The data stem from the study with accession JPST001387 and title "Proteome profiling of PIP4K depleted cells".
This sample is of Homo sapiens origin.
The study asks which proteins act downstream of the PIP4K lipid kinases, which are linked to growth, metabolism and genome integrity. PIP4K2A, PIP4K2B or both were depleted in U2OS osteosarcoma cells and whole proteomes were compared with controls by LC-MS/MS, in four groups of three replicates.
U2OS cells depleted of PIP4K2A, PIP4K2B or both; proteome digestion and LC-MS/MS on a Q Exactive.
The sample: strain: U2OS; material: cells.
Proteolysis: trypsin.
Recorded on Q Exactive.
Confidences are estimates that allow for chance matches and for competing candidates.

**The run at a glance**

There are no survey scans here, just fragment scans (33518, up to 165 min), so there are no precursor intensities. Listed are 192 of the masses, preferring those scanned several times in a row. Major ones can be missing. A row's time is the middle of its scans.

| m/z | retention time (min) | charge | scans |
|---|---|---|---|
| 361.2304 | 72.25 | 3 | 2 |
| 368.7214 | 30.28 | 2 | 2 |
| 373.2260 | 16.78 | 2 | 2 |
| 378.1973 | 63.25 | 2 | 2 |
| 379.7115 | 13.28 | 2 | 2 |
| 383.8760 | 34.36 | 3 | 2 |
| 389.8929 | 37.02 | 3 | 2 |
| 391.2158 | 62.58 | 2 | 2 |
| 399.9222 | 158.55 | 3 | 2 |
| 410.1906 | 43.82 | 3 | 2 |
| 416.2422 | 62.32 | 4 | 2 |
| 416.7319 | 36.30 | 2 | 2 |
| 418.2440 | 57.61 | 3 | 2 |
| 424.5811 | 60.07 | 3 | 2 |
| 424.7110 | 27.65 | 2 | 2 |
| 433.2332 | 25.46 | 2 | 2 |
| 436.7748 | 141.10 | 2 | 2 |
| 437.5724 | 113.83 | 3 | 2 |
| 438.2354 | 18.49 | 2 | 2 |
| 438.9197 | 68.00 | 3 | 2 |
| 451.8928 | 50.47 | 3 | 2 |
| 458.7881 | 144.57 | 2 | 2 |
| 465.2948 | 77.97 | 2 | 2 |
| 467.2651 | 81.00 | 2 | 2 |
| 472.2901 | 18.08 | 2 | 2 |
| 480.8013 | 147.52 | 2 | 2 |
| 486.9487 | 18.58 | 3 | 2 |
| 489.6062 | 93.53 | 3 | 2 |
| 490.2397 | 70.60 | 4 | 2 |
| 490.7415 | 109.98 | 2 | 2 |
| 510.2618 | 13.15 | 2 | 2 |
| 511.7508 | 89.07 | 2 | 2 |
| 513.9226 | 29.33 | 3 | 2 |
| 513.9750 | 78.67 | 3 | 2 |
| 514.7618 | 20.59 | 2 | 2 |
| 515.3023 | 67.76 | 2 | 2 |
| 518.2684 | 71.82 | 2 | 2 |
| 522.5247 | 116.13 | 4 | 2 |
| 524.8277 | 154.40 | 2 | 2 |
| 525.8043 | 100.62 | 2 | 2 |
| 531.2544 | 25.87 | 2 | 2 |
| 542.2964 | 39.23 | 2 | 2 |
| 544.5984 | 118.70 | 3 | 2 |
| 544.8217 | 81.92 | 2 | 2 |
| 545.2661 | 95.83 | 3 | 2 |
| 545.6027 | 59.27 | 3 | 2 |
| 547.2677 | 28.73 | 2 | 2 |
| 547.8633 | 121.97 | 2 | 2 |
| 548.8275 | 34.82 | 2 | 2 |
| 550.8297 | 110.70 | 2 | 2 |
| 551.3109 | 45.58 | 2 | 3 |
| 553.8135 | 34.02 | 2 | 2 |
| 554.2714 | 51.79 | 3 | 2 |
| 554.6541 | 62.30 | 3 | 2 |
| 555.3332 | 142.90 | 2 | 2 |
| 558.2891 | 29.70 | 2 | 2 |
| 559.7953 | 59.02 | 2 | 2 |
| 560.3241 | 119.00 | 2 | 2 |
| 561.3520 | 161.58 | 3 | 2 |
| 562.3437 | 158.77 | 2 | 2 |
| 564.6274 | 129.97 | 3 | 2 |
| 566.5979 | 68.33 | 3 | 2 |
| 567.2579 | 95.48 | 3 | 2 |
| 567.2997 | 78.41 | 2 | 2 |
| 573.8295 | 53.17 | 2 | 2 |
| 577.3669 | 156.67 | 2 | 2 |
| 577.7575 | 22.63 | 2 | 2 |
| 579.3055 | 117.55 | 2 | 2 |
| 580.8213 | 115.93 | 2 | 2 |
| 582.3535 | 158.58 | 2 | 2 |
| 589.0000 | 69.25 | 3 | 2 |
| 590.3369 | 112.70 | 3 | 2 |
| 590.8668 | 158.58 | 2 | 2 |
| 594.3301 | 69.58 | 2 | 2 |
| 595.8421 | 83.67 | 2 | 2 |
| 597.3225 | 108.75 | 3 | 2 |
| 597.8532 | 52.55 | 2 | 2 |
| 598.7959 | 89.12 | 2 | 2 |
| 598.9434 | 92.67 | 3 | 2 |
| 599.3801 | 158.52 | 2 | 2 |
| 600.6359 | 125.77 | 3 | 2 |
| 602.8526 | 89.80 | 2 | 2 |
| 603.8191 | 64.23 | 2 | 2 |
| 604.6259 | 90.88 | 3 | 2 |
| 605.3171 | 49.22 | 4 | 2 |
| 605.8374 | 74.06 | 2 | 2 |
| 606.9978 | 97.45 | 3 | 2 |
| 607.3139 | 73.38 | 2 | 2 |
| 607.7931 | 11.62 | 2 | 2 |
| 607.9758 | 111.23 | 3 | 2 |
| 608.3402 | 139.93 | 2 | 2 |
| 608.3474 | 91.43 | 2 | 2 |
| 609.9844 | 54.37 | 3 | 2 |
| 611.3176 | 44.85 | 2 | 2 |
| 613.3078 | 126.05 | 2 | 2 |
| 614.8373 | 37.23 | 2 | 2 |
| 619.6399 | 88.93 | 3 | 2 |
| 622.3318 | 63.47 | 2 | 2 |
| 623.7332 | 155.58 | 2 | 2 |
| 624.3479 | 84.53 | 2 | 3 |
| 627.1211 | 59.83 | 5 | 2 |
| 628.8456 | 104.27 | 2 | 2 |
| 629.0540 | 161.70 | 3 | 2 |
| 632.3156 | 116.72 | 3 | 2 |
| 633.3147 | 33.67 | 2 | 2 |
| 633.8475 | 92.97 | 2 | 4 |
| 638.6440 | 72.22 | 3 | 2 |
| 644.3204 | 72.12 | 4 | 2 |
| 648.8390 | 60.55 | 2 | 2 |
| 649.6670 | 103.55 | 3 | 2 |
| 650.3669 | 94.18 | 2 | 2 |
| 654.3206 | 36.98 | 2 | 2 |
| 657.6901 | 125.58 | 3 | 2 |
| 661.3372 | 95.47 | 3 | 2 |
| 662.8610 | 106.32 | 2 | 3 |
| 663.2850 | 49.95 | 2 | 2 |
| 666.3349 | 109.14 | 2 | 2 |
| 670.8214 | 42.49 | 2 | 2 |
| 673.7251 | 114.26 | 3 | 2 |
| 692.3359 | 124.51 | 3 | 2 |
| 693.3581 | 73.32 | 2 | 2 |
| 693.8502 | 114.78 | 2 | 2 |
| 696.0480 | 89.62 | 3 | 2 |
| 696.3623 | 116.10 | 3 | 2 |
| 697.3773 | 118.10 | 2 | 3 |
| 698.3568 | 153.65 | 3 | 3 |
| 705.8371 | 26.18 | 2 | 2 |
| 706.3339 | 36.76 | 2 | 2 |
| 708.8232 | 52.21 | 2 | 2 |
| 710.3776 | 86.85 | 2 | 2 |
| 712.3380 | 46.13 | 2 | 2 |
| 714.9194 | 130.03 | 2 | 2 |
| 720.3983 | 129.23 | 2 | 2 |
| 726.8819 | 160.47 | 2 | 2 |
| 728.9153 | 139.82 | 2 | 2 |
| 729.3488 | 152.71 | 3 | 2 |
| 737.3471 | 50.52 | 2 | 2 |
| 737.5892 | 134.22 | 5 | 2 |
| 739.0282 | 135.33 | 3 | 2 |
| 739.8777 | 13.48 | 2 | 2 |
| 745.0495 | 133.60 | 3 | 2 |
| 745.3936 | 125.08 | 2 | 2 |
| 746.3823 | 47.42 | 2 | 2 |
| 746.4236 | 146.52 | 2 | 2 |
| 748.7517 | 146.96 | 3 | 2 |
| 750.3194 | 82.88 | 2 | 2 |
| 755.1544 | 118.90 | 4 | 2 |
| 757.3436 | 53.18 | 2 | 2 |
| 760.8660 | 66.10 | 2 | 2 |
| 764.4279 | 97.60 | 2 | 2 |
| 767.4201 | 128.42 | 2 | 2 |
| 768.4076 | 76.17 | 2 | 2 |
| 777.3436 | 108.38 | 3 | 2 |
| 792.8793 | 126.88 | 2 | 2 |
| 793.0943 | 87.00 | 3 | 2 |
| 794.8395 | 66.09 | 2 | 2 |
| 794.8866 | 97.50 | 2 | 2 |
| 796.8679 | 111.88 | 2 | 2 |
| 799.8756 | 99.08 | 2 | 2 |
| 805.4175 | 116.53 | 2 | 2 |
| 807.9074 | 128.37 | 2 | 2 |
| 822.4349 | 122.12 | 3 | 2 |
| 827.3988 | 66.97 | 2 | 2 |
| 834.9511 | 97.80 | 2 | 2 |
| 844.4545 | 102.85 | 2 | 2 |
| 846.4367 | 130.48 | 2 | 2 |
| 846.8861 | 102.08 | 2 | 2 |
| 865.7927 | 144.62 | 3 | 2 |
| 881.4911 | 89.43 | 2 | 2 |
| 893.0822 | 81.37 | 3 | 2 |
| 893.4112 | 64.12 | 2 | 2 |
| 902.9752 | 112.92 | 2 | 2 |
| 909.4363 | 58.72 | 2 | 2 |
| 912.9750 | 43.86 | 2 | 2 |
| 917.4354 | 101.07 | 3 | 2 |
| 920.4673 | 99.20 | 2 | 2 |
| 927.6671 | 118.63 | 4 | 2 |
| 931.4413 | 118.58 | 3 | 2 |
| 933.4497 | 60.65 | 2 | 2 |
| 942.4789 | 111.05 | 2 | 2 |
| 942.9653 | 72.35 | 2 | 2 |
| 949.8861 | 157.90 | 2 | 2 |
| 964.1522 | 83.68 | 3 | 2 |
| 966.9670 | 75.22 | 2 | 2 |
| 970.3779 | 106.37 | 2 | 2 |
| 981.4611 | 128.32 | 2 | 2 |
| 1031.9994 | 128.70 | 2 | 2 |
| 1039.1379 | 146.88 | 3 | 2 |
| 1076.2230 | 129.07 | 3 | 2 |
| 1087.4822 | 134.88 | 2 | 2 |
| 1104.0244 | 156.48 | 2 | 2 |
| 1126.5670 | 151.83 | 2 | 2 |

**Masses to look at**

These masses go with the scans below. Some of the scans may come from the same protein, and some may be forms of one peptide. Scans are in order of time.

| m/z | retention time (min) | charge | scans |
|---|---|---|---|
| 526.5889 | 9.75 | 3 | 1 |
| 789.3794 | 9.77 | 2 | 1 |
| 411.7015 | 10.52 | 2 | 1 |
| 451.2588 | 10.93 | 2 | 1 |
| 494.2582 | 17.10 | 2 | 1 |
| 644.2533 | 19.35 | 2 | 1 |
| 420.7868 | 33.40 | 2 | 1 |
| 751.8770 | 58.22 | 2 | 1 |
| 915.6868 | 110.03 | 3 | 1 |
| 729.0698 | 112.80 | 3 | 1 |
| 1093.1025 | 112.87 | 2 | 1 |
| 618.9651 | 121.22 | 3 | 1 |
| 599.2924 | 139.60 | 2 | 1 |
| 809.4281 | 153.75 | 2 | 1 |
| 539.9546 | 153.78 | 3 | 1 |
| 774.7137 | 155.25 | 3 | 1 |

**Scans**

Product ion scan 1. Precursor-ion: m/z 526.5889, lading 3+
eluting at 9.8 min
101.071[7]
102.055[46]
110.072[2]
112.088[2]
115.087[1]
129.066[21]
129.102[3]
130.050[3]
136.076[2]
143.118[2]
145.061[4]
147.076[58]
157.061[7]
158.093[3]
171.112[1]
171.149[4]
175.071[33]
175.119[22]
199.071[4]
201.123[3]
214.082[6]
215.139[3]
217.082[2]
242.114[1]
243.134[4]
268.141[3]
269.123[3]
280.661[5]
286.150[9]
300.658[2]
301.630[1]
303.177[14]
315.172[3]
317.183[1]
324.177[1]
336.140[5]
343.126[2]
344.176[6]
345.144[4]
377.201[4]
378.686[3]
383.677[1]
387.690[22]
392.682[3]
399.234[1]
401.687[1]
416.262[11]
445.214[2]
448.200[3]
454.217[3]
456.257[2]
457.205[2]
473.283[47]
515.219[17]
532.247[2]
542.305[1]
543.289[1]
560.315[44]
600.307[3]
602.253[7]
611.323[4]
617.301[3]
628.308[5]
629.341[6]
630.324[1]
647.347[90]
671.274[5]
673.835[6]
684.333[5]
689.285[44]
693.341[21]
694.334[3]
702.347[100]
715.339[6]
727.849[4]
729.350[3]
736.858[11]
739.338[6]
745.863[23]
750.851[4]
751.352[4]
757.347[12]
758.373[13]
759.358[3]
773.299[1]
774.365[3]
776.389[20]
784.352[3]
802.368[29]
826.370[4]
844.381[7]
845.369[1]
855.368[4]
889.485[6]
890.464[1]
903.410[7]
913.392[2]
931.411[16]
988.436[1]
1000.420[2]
Top hit: SSGGREDLESSGLQR
Match probability: 99%
Source protein: Jupiter microtubule associated homolog 1 (JPT1, Q9UK76)
Fragment matches: {"y1": 175.119, "y2": 303.177, "y3": 416.262, "y4": 473.283, "y5": 560.315, "y5++": 280.661, "y6": 647.347, "y6++": 324.177, "y7": 776.389, "y12++": 673.835, "y13++": 702.347, "y14++": 745.863, "b2": 175.071, "b5": 445.214, "b7": 689.285, "b7++": 345.144, "b8": 802.368, "b8++": 401.687, "b9": 931.411, "y1-NH3": 158.093, "y2-NH3": 286.150, "y3-NH3": 399.234, "y4-NH3": 456.257, "y5-H2O": 542.305, "y5-NH3": 543.289, "y6-H2O": 629.341, "y6-NH3": 630.324, "y6-H2O++": 315.172, "y7-H2O": 758.373, "y7-NH3": 759.358, "y13-H2O++": 693.341, "y14-H2O++": 736.858, "b2-H2O": 157.061, "b3-H2O": 214.082, "b7-H2O": 671.274, "b7-H2O++": 336.140, "b8-H2O": 784.352, "b8-H2O++": 392.682, "b9-H2O++": 457.205, "a2": 147.076, "a9": 903.410, "internal GL-CO": 143.118, "internal SG": 145.061, "internal GL": 171.112, "internal ES-H2O": 199.071, "internal LE-CO": 215.139, "internal ES": 217.082, "internal LE": 243.134, "imm Q": 101.071, "imm E": 102.055, "imm R-NH3": 112.088}

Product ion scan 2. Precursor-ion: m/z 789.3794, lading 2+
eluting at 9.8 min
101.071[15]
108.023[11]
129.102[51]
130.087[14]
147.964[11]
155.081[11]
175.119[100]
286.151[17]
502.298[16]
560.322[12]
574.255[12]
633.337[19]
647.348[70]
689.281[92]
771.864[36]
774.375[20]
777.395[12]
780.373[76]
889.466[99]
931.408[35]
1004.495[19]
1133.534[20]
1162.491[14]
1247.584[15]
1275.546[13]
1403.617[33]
Same neutral mass as scan 1, at another charge and at about the same time. Recurring here: that scan's b7, b9, y1, y5 and y6.
Top hit: SSGGREDLESSGLQR
Match probability: 99%
Source protein: Jupiter microtubule associated homolog 1 (JPT1, Q9UK76)
Fragment matches: {"y1": 175.119, "y5": 560.322, "y6": 647.348, "y8": 889.466, "y9": 1004.495, "y10": 1133.534, "b6": 574.255, "b7": 689.281, "b9": 931.408, "b12": 1162.491, "b14": 1403.617, "y2-NH3": 286.151, "precursor-H2O++": 780.373, "imm Q": 101.071}

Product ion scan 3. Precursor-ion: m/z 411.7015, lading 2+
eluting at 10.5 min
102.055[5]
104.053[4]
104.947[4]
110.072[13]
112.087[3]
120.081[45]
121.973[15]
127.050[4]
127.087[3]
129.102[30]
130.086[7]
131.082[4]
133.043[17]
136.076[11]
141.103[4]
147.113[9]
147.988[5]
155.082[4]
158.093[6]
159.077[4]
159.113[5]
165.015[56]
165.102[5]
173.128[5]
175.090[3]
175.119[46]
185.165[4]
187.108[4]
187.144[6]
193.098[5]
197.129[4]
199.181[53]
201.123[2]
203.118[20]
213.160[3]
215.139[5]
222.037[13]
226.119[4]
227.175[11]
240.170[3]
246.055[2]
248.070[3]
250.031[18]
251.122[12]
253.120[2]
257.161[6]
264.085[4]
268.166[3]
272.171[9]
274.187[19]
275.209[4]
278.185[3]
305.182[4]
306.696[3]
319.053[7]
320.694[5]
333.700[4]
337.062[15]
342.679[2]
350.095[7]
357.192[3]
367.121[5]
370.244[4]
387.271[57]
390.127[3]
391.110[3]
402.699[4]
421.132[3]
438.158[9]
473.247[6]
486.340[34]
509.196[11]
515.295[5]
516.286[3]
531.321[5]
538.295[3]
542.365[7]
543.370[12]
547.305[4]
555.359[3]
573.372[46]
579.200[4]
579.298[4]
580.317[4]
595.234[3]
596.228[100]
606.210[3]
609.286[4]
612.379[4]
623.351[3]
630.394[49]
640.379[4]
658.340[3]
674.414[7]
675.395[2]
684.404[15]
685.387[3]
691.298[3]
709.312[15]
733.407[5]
Top hit: LLM[Oxidation]GGC[Carbamidomethyl]R
Match probability: 80%
Other possibilities: other 20%
Source protein: Protein mab-21-like 2 (MAB21L2, Q9Y586), if the peptide is right
Fragment matches: {"y1": 175.119, "y5": 596.228, "y6": 709.312, "b2": 227.175, "y1-NH3": 158.093, "y5-NH3": 579.200, "a2": 199.181, "precursor-H2O++": 402.699, "imm M": 104.053, "imm R-NH3": 112.087, "imm C(cam)": 133.043}

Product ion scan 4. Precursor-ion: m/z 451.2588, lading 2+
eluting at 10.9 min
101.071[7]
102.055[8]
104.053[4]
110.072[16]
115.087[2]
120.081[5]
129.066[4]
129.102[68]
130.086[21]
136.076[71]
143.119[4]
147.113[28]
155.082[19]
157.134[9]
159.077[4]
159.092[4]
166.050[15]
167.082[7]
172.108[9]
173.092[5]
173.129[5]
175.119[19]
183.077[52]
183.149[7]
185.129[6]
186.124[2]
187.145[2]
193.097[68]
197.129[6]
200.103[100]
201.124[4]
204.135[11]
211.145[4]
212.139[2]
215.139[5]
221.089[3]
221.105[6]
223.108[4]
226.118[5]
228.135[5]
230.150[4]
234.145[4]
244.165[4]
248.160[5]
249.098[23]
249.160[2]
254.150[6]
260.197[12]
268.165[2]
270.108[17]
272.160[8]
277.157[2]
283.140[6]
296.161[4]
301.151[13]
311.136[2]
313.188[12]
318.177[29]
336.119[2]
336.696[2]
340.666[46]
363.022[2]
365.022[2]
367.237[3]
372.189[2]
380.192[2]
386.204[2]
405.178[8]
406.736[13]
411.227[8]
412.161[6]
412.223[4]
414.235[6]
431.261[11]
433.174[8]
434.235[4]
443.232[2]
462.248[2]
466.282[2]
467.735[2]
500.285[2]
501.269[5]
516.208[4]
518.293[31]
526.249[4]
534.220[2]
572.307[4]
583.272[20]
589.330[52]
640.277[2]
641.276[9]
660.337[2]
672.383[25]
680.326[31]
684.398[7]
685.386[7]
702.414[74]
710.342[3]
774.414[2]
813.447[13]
Top hit: AQLASLNGK
Match probability: 99%
Source protein: Deoxycytidine kinase (DCK, P27707)
Fragment matches: {"y1": 147.113, "y2": 204.135, "y3": 318.177, "y4": 431.261, "y5": 518.293, "y6": 589.330, "y7": 702.414, "b2": 200.103, "b3": 313.188, "y1-H2O": 129.102, "y1-NH3": 130.086, "y2-H2O": 186.124, "y3-NH3": 301.151, "y4-NH3": 414.235, "y5-H2O": 500.285, "y5-NH3": 501.269, "y6-NH3": 572.307, "y7-H2O": 684.398, "y7-NH3": 685.386, "y8-NH3": 813.447, "y8-H2O++": 406.736, "b2-NH3": 183.077, "b3-NH3": 296.161, "a2": 172.108, "internal LA-CO": 157.134, "internal AS": 159.077, "internal SL-CO": 173.129, "internal LA": 185.129, "internal SL": 201.124, "internal LN": 228.135, "internal LAS-H2O": 254.150, "internal LAS": 272.160, "internal SLNG": 372.189, "internal ASLN": 386.204, "imm Q": 101.071}

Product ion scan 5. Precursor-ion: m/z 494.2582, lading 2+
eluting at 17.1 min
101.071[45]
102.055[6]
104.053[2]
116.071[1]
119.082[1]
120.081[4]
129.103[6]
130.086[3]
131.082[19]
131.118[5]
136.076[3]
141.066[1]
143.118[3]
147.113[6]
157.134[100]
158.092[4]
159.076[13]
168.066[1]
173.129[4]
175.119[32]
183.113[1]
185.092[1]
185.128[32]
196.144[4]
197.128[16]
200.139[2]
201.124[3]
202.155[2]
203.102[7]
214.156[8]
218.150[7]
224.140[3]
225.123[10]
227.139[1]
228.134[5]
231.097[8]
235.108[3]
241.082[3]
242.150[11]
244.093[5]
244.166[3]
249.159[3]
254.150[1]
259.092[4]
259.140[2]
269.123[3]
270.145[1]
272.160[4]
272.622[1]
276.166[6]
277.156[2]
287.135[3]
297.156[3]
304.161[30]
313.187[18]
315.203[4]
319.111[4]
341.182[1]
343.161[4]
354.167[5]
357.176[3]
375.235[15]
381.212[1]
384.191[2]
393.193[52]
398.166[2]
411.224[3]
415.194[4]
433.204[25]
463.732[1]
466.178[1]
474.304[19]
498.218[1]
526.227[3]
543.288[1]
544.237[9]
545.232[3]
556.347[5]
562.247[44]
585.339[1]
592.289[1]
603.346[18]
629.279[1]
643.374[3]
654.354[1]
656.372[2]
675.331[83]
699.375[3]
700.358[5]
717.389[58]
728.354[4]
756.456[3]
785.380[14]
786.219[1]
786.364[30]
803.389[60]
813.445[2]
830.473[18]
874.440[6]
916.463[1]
Top hit: ALQLEEER
Match probability: 99%
Source protein: Ezrin (EZR, P15311)
Fragment matches: {"y1": 175.119, "y2": 304.161, "y3": 433.204, "y4": 562.247, "y5": 675.331, "y6": 803.389, "b2": 185.128, "b3": 313.187, "y1-NH3": 158.092, "y2-NH3": 287.135, "y3-H2O": 415.194, "y4-H2O": 544.237, "y4-H2O++": 272.622, "y6-H2O": 785.380, "y6-NH3": 786.364, "y6-H2O++": 393.193, "a2": 157.134, "internal LQ-CO": 214.156, "internal EE-CO": 231.097, "internal EE-H2O": 241.082, "internal LQ": 242.150, "internal EE": 259.092, "imm Q": 101.071, "imm E": 102.055}
Probably mixed in: SAINEVVTR, charge 2, m/z 494.77; its peaks: b2 159.076, b3 272.160, y2 276.166, y3 375.235, y4 474.304, y5 603.346, y6 717.389, y7 830.473

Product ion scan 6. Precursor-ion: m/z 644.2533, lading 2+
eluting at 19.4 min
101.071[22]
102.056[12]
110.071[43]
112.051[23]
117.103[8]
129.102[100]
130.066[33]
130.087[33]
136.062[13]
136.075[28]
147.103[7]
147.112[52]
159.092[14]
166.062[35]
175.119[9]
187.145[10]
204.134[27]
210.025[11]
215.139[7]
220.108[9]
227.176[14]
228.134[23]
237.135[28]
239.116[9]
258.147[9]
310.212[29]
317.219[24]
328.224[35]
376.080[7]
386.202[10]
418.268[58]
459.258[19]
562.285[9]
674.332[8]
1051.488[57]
Top hit: no reliable match

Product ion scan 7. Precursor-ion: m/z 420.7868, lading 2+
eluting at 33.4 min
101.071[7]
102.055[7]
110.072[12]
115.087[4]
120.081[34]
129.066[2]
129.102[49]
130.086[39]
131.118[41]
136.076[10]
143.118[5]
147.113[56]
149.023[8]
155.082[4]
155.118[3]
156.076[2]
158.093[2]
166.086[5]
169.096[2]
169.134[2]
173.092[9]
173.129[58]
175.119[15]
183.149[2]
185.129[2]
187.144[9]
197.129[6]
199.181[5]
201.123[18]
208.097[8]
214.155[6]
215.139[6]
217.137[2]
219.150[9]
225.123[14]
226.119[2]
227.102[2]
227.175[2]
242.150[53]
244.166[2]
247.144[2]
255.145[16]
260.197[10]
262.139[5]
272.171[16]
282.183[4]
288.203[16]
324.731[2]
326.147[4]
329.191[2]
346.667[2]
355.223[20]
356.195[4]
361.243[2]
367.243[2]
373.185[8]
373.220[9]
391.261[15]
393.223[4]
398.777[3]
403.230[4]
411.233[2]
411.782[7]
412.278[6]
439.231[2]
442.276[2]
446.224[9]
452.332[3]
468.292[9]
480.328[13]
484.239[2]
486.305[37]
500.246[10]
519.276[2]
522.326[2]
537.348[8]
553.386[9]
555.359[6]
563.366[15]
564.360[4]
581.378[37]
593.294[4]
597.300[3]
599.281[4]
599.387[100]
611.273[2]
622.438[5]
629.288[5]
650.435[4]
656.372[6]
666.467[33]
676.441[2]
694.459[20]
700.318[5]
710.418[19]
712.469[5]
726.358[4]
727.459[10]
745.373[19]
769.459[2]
Top hit: KILLTPR
Match probability: 99%
Source protein: Telomere repeats-binding bouquet formation protein 1 (TERB1, Q8NA31)
Fragment matches: {"y1": 175.119, "y2": 272.171, "y3": 373.220, "y4": 486.305, "y5": 599.387, "y6": 712.469, "y1-NH3": 158.093, "y2-NH3": 255.145, "y3-NH3": 356.195, "y4-H2O": 468.292, "y5-H2O": 581.378, "y6-H2O": 694.459, "b6-H2O++": 324.731, "precursor-H2O++": 411.782, "precursor-NH3++": 412.278}

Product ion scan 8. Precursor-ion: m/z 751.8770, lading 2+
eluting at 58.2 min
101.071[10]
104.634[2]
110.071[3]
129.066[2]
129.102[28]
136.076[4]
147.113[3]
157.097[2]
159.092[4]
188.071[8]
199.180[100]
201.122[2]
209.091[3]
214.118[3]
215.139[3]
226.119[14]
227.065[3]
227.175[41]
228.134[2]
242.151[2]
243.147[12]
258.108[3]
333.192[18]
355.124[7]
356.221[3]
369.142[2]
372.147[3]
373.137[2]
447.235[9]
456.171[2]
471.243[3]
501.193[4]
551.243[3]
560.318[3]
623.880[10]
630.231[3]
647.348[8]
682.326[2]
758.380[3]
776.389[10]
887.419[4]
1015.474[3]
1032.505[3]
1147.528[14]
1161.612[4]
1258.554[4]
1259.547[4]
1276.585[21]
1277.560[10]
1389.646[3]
Top hit: IIEDQQESLNKW
Match probability: 99%
Source protein: Lupus La protein (SSB, P05455)
Fragment matches: {"y2": 333.192, "y3": 447.235, "y4": 560.318, "y5": 647.348, "y6": 776.389, "y8": 1032.505, "y9": 1147.528, "y10": 1276.585, "y11": 1389.646, "b2": 227.175, "b3": 356.221, "b4": 471.243, "y6-H2O": 758.380, "y7-NH3": 887.419, "y8-NH3": 1015.474, "y10-H2O": 1258.554, "y10-NH3": 1259.547, "a2": 199.180, "internal SL": 201.122, "internal LN": 228.134, "internal QE": 258.108, "internal EDQ-H2O": 355.124, "internal DQQ": 372.147, "internal EDQ": 373.137, "internal EDQQ": 501.193, "imm Q": 101.071, "imm W": 159.092}

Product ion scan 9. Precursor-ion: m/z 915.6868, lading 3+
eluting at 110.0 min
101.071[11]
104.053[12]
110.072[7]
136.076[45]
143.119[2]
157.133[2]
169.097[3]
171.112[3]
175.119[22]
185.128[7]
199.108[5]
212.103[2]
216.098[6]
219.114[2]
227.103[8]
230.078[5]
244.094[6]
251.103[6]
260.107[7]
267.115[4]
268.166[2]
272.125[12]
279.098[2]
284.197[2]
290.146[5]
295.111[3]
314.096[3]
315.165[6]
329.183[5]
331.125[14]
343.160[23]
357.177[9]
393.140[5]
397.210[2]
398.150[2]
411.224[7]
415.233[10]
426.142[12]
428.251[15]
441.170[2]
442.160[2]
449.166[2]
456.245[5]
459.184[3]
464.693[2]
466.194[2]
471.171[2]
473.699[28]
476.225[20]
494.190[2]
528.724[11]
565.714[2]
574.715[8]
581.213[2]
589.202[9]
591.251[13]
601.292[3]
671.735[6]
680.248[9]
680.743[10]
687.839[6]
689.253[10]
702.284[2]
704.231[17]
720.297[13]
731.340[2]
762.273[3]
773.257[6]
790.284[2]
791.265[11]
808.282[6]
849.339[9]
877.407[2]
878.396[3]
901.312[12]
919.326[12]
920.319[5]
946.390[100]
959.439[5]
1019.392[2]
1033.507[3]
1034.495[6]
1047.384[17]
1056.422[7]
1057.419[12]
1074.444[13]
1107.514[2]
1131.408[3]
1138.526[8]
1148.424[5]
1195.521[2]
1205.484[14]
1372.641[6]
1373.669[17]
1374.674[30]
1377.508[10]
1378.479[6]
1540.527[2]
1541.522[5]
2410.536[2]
Top hit: [Acetyl]-MDHYDSQQTNDYMQPEEDWDR
Match probability: 99%
Source protein: Alpha-actinin-1 (ACTN1, P12814)
Fragment matches: {"y1": 175.119, "y2": 290.146, "y3": 476.225, "y4": 591.251, "y5": 720.297, "y6": 849.339, "y7": 946.390, "y7++": 473.699, "y8": 1074.444, "y9": 1205.484, "b3": 426.142, "b4": 589.202, "b4++": 295.111, "b5": 704.231, "b6": 791.265, "b7": 919.326, "b8": 1047.384, "b9": 1148.424, "b9++": 574.715, "b11": 1377.508, "b11++": 689.253, "y5-H2O": 702.284, "y7-H2O++": 464.693, "y8-H2O": 1056.422, "y8-NH3": 1057.419, "y8-H2O++": 528.724, "b6-H2O": 773.257, "b7-H2O": 901.312, "b9-NH3": 1131.408, "b9-H2O++": 565.714, "b11-H2O++": 680.248, "b11-NH3++": 680.743, "b12-NH3++": 762.273, "a3": 398.150, "a8": 1019.392, "internal PE-CO": 199.108, "internal SQ": 216.098, "internal PE": 227.103, "internal ND": 230.078, "internal YD-CO": 251.103, "internal MQ": 260.107, "internal YD": 279.098, "internal DSQ": 331.125, "internal NDY": 393.140, "internal DSQQ": 459.184, "internal PEED": 471.171, "internal YDSQ": 494.190, "imm Q": 101.071, "imm M": 104.053, "imm H": 110.072, "imm Y": 136.076}

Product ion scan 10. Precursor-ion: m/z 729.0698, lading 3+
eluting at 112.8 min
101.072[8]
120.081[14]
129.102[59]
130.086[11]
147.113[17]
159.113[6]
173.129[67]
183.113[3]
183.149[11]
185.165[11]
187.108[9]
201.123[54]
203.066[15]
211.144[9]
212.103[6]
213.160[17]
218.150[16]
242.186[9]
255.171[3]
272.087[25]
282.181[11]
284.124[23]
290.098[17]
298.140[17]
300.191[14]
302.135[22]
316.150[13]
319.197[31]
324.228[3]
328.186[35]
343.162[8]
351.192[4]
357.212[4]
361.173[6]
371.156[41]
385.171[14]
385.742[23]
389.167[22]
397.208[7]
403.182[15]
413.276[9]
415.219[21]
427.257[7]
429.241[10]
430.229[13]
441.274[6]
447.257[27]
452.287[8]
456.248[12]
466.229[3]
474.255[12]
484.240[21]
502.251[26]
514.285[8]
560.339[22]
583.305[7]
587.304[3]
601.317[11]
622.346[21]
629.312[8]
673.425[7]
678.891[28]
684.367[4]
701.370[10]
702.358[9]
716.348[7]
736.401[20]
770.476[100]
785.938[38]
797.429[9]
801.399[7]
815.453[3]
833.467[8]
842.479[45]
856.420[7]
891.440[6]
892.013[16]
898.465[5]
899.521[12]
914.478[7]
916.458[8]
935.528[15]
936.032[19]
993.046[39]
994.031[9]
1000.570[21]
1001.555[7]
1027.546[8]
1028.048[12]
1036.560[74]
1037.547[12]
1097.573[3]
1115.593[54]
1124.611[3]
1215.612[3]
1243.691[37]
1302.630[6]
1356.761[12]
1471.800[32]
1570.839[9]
Top hit: ISDSVLVDIKDTEPLIQTAK
Match probability: 99%
Source protein: T-complex protein 1 subunit epsilon (CCT5, P48643)
Fragment matches: {"y1": 147.113, "y2": 218.150, "y3": 319.197, "y4": 447.257, "y5": 560.339, "y6": 673.425, "y7": 770.476, "y7++": 385.742, "y8": 899.521, "y9": 1000.570, "y10": 1115.593, "y11": 1243.691, "y11++": 622.346, "y12": 1356.761, "y12++": 678.891, "y13": 1471.800, "y13++": 736.401, "y14++": 785.938, "y15++": 842.479, "y16++": 892.013, "y17++": 935.528, "y18++": 993.046, "y19++": 1036.560, "b2": 201.123, "b3": 316.150, "b4": 403.182, "b5": 502.251, "y1-H2O": 129.102, "y1-NH3": 130.086, "y4-H2O": 429.241, "y4-NH3": 430.229, "y15-H2O++": 833.467, "y19-H2O++": 1027.546, "y19-NH3++": 1028.048, "b2-H2O": 183.113, "b3-H2O": 298.140, "b4-H2O": 385.171, "b5-H2O": 484.240, "a2": 173.129, "a5": 474.255, "internal SV-CO": 159.113, "internal PL-CO": 183.149, "internal VL-CO": 185.165, "internal SV": 187.108, "internal SD": 203.066, "internal PL": 211.144, "internal VL": 213.160, "internal IK": 242.186, "internal SDS-H2O": 272.087, "internal SVL-H2O": 282.181, "internal DSV-H2O": 284.124, "internal SDS": 290.098, "internal SVL": 300.191, "internal DSV": 302.135, "internal PLI": 324.228, "internal LVD": 328.186, "internal DIK": 357.212, "internal SDSV": 389.167, "internal DSVL": 415.219, "internal VLVD": 427.257, "internal PLIQ": 452.287, "imm Q": 101.072, "y17++ isotope": 936.032}

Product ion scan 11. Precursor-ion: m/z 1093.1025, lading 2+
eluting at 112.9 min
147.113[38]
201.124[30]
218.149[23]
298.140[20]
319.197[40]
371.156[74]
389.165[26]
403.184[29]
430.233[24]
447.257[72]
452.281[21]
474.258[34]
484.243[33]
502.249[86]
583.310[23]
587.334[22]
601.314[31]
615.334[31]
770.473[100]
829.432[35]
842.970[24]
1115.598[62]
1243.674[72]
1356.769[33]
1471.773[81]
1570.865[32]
The same neutral mass as scan 10, in a different charge state and at about the same time. Shared peaks include scan 10's y2, y3, y4, y7, y10, y11, y12 and y13.
Top hit: ISDSVLVDIKDTEPLIQTAK
Match probability: 99%
Source protein: T-complex protein 1 subunit epsilon (CCT5, P48643)
Fragment matches: {"y1": 147.113, "y2": 218.149, "y3": 319.197, "y4": 447.257, "y7": 770.473, "y10": 1115.598, "y11": 1243.674, "y12": 1356.769, "y13": 1471.773, "y14": 1570.865, "b2": 201.124, "b4": 403.184, "b5": 502.249, "b6": 615.334, "b8": 829.432, "y4-NH3": 430.233, "b3-H2O": 298.140, "b5-H2O": 484.243, "a5": 474.258, "a6": 587.334, "internal SDSV": 389.165}

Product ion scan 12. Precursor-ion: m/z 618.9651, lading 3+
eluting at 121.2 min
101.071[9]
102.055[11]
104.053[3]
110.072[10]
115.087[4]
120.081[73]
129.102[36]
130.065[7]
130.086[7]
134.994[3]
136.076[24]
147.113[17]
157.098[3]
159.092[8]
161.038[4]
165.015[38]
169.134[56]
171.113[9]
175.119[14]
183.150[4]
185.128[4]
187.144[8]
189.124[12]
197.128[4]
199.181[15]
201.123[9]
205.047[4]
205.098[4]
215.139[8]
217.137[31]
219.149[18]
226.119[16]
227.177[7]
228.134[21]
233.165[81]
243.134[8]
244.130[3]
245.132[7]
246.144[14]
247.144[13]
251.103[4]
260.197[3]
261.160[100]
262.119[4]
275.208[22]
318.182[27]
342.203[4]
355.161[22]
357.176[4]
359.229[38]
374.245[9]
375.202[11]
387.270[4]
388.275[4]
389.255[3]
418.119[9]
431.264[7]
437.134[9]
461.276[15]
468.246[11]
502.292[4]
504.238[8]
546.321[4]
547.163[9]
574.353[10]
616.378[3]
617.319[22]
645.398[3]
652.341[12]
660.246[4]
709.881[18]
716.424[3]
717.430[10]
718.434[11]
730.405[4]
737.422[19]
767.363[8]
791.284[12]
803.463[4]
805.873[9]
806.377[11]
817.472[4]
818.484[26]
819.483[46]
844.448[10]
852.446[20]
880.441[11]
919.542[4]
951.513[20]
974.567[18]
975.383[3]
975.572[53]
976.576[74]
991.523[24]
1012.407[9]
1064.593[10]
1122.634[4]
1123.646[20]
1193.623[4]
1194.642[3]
Top hit: TTGC[Carbamidomethyl]NQEITSFEINLK
Match probability: 35%
Other possibilities: other 65%
Source protein: Queuine tRNA-ribosyltransferase accessory subunit 2 (QTRT2, Q9H974), if the peptide is right
Fragment matches: {"y1": 147.113, "y2": 260.197, "y3": 374.245, "y5": 616.378, "y8": 951.513, "y9": 1064.593, "y10": 1193.623, "b7": 791.284, "y1-H2O": 129.102, "y1-NH3": 130.086, "y11-H2O++": 652.341, "imm Q": 101.071, "imm E": 102.055, "imm F": 120.081}

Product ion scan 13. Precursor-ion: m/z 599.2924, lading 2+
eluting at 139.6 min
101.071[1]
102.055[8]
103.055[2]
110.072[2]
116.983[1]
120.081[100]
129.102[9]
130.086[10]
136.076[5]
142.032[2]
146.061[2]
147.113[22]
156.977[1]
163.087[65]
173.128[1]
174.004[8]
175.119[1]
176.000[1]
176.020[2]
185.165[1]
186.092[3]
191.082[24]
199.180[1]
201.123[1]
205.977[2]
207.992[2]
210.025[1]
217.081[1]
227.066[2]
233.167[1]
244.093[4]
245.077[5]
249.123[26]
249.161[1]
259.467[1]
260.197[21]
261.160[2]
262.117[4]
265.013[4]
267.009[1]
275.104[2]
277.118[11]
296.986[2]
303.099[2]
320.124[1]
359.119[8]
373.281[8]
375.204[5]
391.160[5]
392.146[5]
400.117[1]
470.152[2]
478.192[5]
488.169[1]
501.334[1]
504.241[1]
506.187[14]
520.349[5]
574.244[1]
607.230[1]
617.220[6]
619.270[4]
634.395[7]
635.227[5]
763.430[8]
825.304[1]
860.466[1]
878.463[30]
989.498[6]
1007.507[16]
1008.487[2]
Top hit: [Carbamyl]-FEDENFILK
Match probability: 75%
Other possibilities: other 25%
Source protein: Peptidyl-prolyl cis-trans isomerase A (PPIA, P62937), if the peptide is right
Fragment matches: {"y1": 147.113, "y2": 260.197, "y3": 373.281, "y4": 520.349, "y5": 634.395, "y6": 763.430, "y7": 878.463, "y8": 1007.507, "b1": 191.082, "b2": 320.124, "b6": 825.304, "y1-H2O": 129.102, "y1-NH3": 130.086, "y8-H2O": 989.498, "a1": 163.087, "internal ED-CO": 217.081, "internal ED-H2O": 227.066, "internal FI-CO": 233.167, "internal EN": 244.093, "internal ED": 245.077, "internal FI": 261.160, "internal NF": 262.117, "internal DEN": 359.119, "internal NFI": 375.204, "internal ENF": 391.160, "internal DENF": 506.187, "imm E": 102.055, "imm F": 120.081}

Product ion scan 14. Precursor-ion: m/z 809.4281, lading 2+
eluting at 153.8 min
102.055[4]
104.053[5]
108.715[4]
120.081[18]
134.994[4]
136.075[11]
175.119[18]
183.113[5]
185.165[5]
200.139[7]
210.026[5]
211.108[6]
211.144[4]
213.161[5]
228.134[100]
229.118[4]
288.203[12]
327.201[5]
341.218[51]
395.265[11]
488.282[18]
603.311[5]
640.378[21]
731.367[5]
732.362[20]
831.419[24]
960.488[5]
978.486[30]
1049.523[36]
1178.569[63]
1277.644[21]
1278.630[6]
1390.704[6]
Top hit: LNLVEAFVEDAELR
Match probability: 99%
Source protein: DNA mismatch repair protein Msh2 (MSH2, P43246)
Fragment matches: {"y1": 175.119, "y2": 288.203, "y4": 488.282, "y5": 603.311, "y6": 732.362, "y7": 831.419, "y8": 978.486, "y9": 1049.523, "y10": 1178.569, "y11": 1277.644, "y12": 1390.704, "b2": 228.134, "b3": 341.218, "y8-H2O": 960.488, "b2-NH3": 211.108, "a2": 200.139, "internal LV-CO": 185.165, "internal LV": 213.161, "internal VE": 229.118, "internal NLV": 327.201, "imm E": 102.055, "imm F": 120.081}

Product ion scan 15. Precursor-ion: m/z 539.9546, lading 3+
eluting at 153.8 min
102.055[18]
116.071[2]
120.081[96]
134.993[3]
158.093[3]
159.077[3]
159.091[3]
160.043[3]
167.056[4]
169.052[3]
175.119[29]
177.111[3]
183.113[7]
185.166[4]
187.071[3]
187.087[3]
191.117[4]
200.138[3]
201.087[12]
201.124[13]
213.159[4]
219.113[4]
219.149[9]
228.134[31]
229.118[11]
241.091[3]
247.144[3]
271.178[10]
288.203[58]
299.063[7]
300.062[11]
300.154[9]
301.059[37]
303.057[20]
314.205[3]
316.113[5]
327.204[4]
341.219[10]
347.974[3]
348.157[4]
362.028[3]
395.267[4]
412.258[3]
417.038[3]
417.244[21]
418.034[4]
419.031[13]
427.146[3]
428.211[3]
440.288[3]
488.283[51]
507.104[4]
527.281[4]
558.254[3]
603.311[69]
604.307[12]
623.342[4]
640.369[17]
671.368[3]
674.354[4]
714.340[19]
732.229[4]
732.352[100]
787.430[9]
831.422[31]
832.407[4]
The same neutral mass as scan 14, at another charge and at about the same time. Recurring here: scan 14's b2, b3, y1, y2, y4, y5, y6 and y7.
Top hit: LNLVEAFVEDAELR
Match probability: 99%
Source protein: DNA mismatch repair protein Msh2 (MSH2, P43246)
Fragment matches: {"y1": 175.119, "y2": 288.203, "y3": 417.244, "y4": 488.283, "y5": 603.311, "y6": 732.352, "y7": 831.422, "b2": 228.134, "b3": 341.219, "b4": 440.288, "b6": 640.369, "b7": 787.430, "y1-NH3": 158.093, "y2-NH3": 271.178, "y6-H2O": 714.340, "b6-NH3": 623.342, "a2": 200.138, "internal DA-CO": 159.077, "internal LV-CO": 185.166, "internal DA": 187.071, "internal AF-CO": 191.117, "internal EA": 201.087, "internal VE-CO": 201.124, "internal LV": 213.159, "internal AF": 219.113, "internal FV-CO": 219.149, "internal VE": 229.118, "internal FV": 247.144, "internal VEA": 300.154, "internal EDA": 316.113, "internal NLV": 327.204, "internal EAF": 348.157, "imm E": 102.055, "imm F": 120.081}

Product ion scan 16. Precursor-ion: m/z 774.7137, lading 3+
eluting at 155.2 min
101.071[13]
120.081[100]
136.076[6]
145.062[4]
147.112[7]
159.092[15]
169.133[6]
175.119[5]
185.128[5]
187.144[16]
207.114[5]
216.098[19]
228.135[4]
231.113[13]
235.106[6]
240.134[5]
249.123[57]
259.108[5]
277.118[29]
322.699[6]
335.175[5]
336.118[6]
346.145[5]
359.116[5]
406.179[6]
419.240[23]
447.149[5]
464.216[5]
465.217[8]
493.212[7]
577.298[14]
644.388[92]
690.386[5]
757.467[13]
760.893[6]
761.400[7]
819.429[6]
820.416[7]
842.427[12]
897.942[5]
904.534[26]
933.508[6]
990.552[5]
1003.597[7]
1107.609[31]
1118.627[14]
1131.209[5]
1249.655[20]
Top hit: EFFSQYGDVMDVFIPKPFR
Match probability: 99%
Source protein: TAR DNA-binding protein 43 (TARDBP, Q13148)
Fragment matches: {"y1": 175.119, "y3": 419.240, "y5": 644.388, "y5++": 322.699, "y6": 757.467, "y7": 904.534, "y8": 1003.597, "y9": 1118.627, "y10": 1249.655, "y13++": 760.893, "y14++": 842.427, "b2": 277.118, "y15-NH3++": 897.942, "b2-H2O": 259.108, "b3-H2O": 406.179, "b4-H2O": 493.212, "a2": 249.123, "internal FS-CO": 207.114, "internal SQ": 216.098, "internal VM": 231.113, "internal FS": 235.106, "internal YGD": 336.118, "imm Q": 101.071, "imm F": 120.081, "imm Y": 136.076, "y13++ isotope": 761.400}

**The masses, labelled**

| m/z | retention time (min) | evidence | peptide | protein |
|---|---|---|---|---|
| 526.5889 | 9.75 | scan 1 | SSGGREDLESSGLQR | JPT1 |
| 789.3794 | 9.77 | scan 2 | SSGGREDLESSGLQR | JPT1 |
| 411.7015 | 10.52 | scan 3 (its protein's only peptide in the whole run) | LLM[Oxidation]GGC[Carbamidomethyl]R (uncertain) | MAB21L2, if the peptide is right (rests on one peptide) |
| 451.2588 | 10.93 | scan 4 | AQLASLNGK | DCK |
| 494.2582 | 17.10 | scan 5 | ALQLEEER | EZR |
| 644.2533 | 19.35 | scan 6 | unknown | - |
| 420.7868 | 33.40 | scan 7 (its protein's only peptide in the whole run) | KILLTPR | TERB1 (rests on one peptide) |
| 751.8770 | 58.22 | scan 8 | IIEDQQESLNKW | SSB |
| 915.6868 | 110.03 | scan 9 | [Acetyl]-MDHYDSQQTNDYMQPEEDWDR | ACTN1 |
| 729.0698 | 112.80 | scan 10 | ISDSVLVDIKDTEPLIQTAK | CCT5 |
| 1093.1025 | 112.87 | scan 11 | ISDSVLVDIKDTEPLIQTAK | CCT5 |
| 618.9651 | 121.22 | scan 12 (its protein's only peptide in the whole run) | TTGC[Carbamidomethyl]NQEITSFEINLK (only a guess) | QTRT2, if the peptide is right (rests on one peptide) |
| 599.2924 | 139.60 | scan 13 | [Carbamyl]-FEDENFILK (uncertain) | PPIA, if the peptide is right |
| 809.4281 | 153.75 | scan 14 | LNLVEAFVEDAELR | MSH2 |
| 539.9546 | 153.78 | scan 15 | LNLVEAFVEDAELR | MSH2 |
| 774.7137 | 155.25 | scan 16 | EFFSQYGDVMDVFIPKPFR | TARDBP |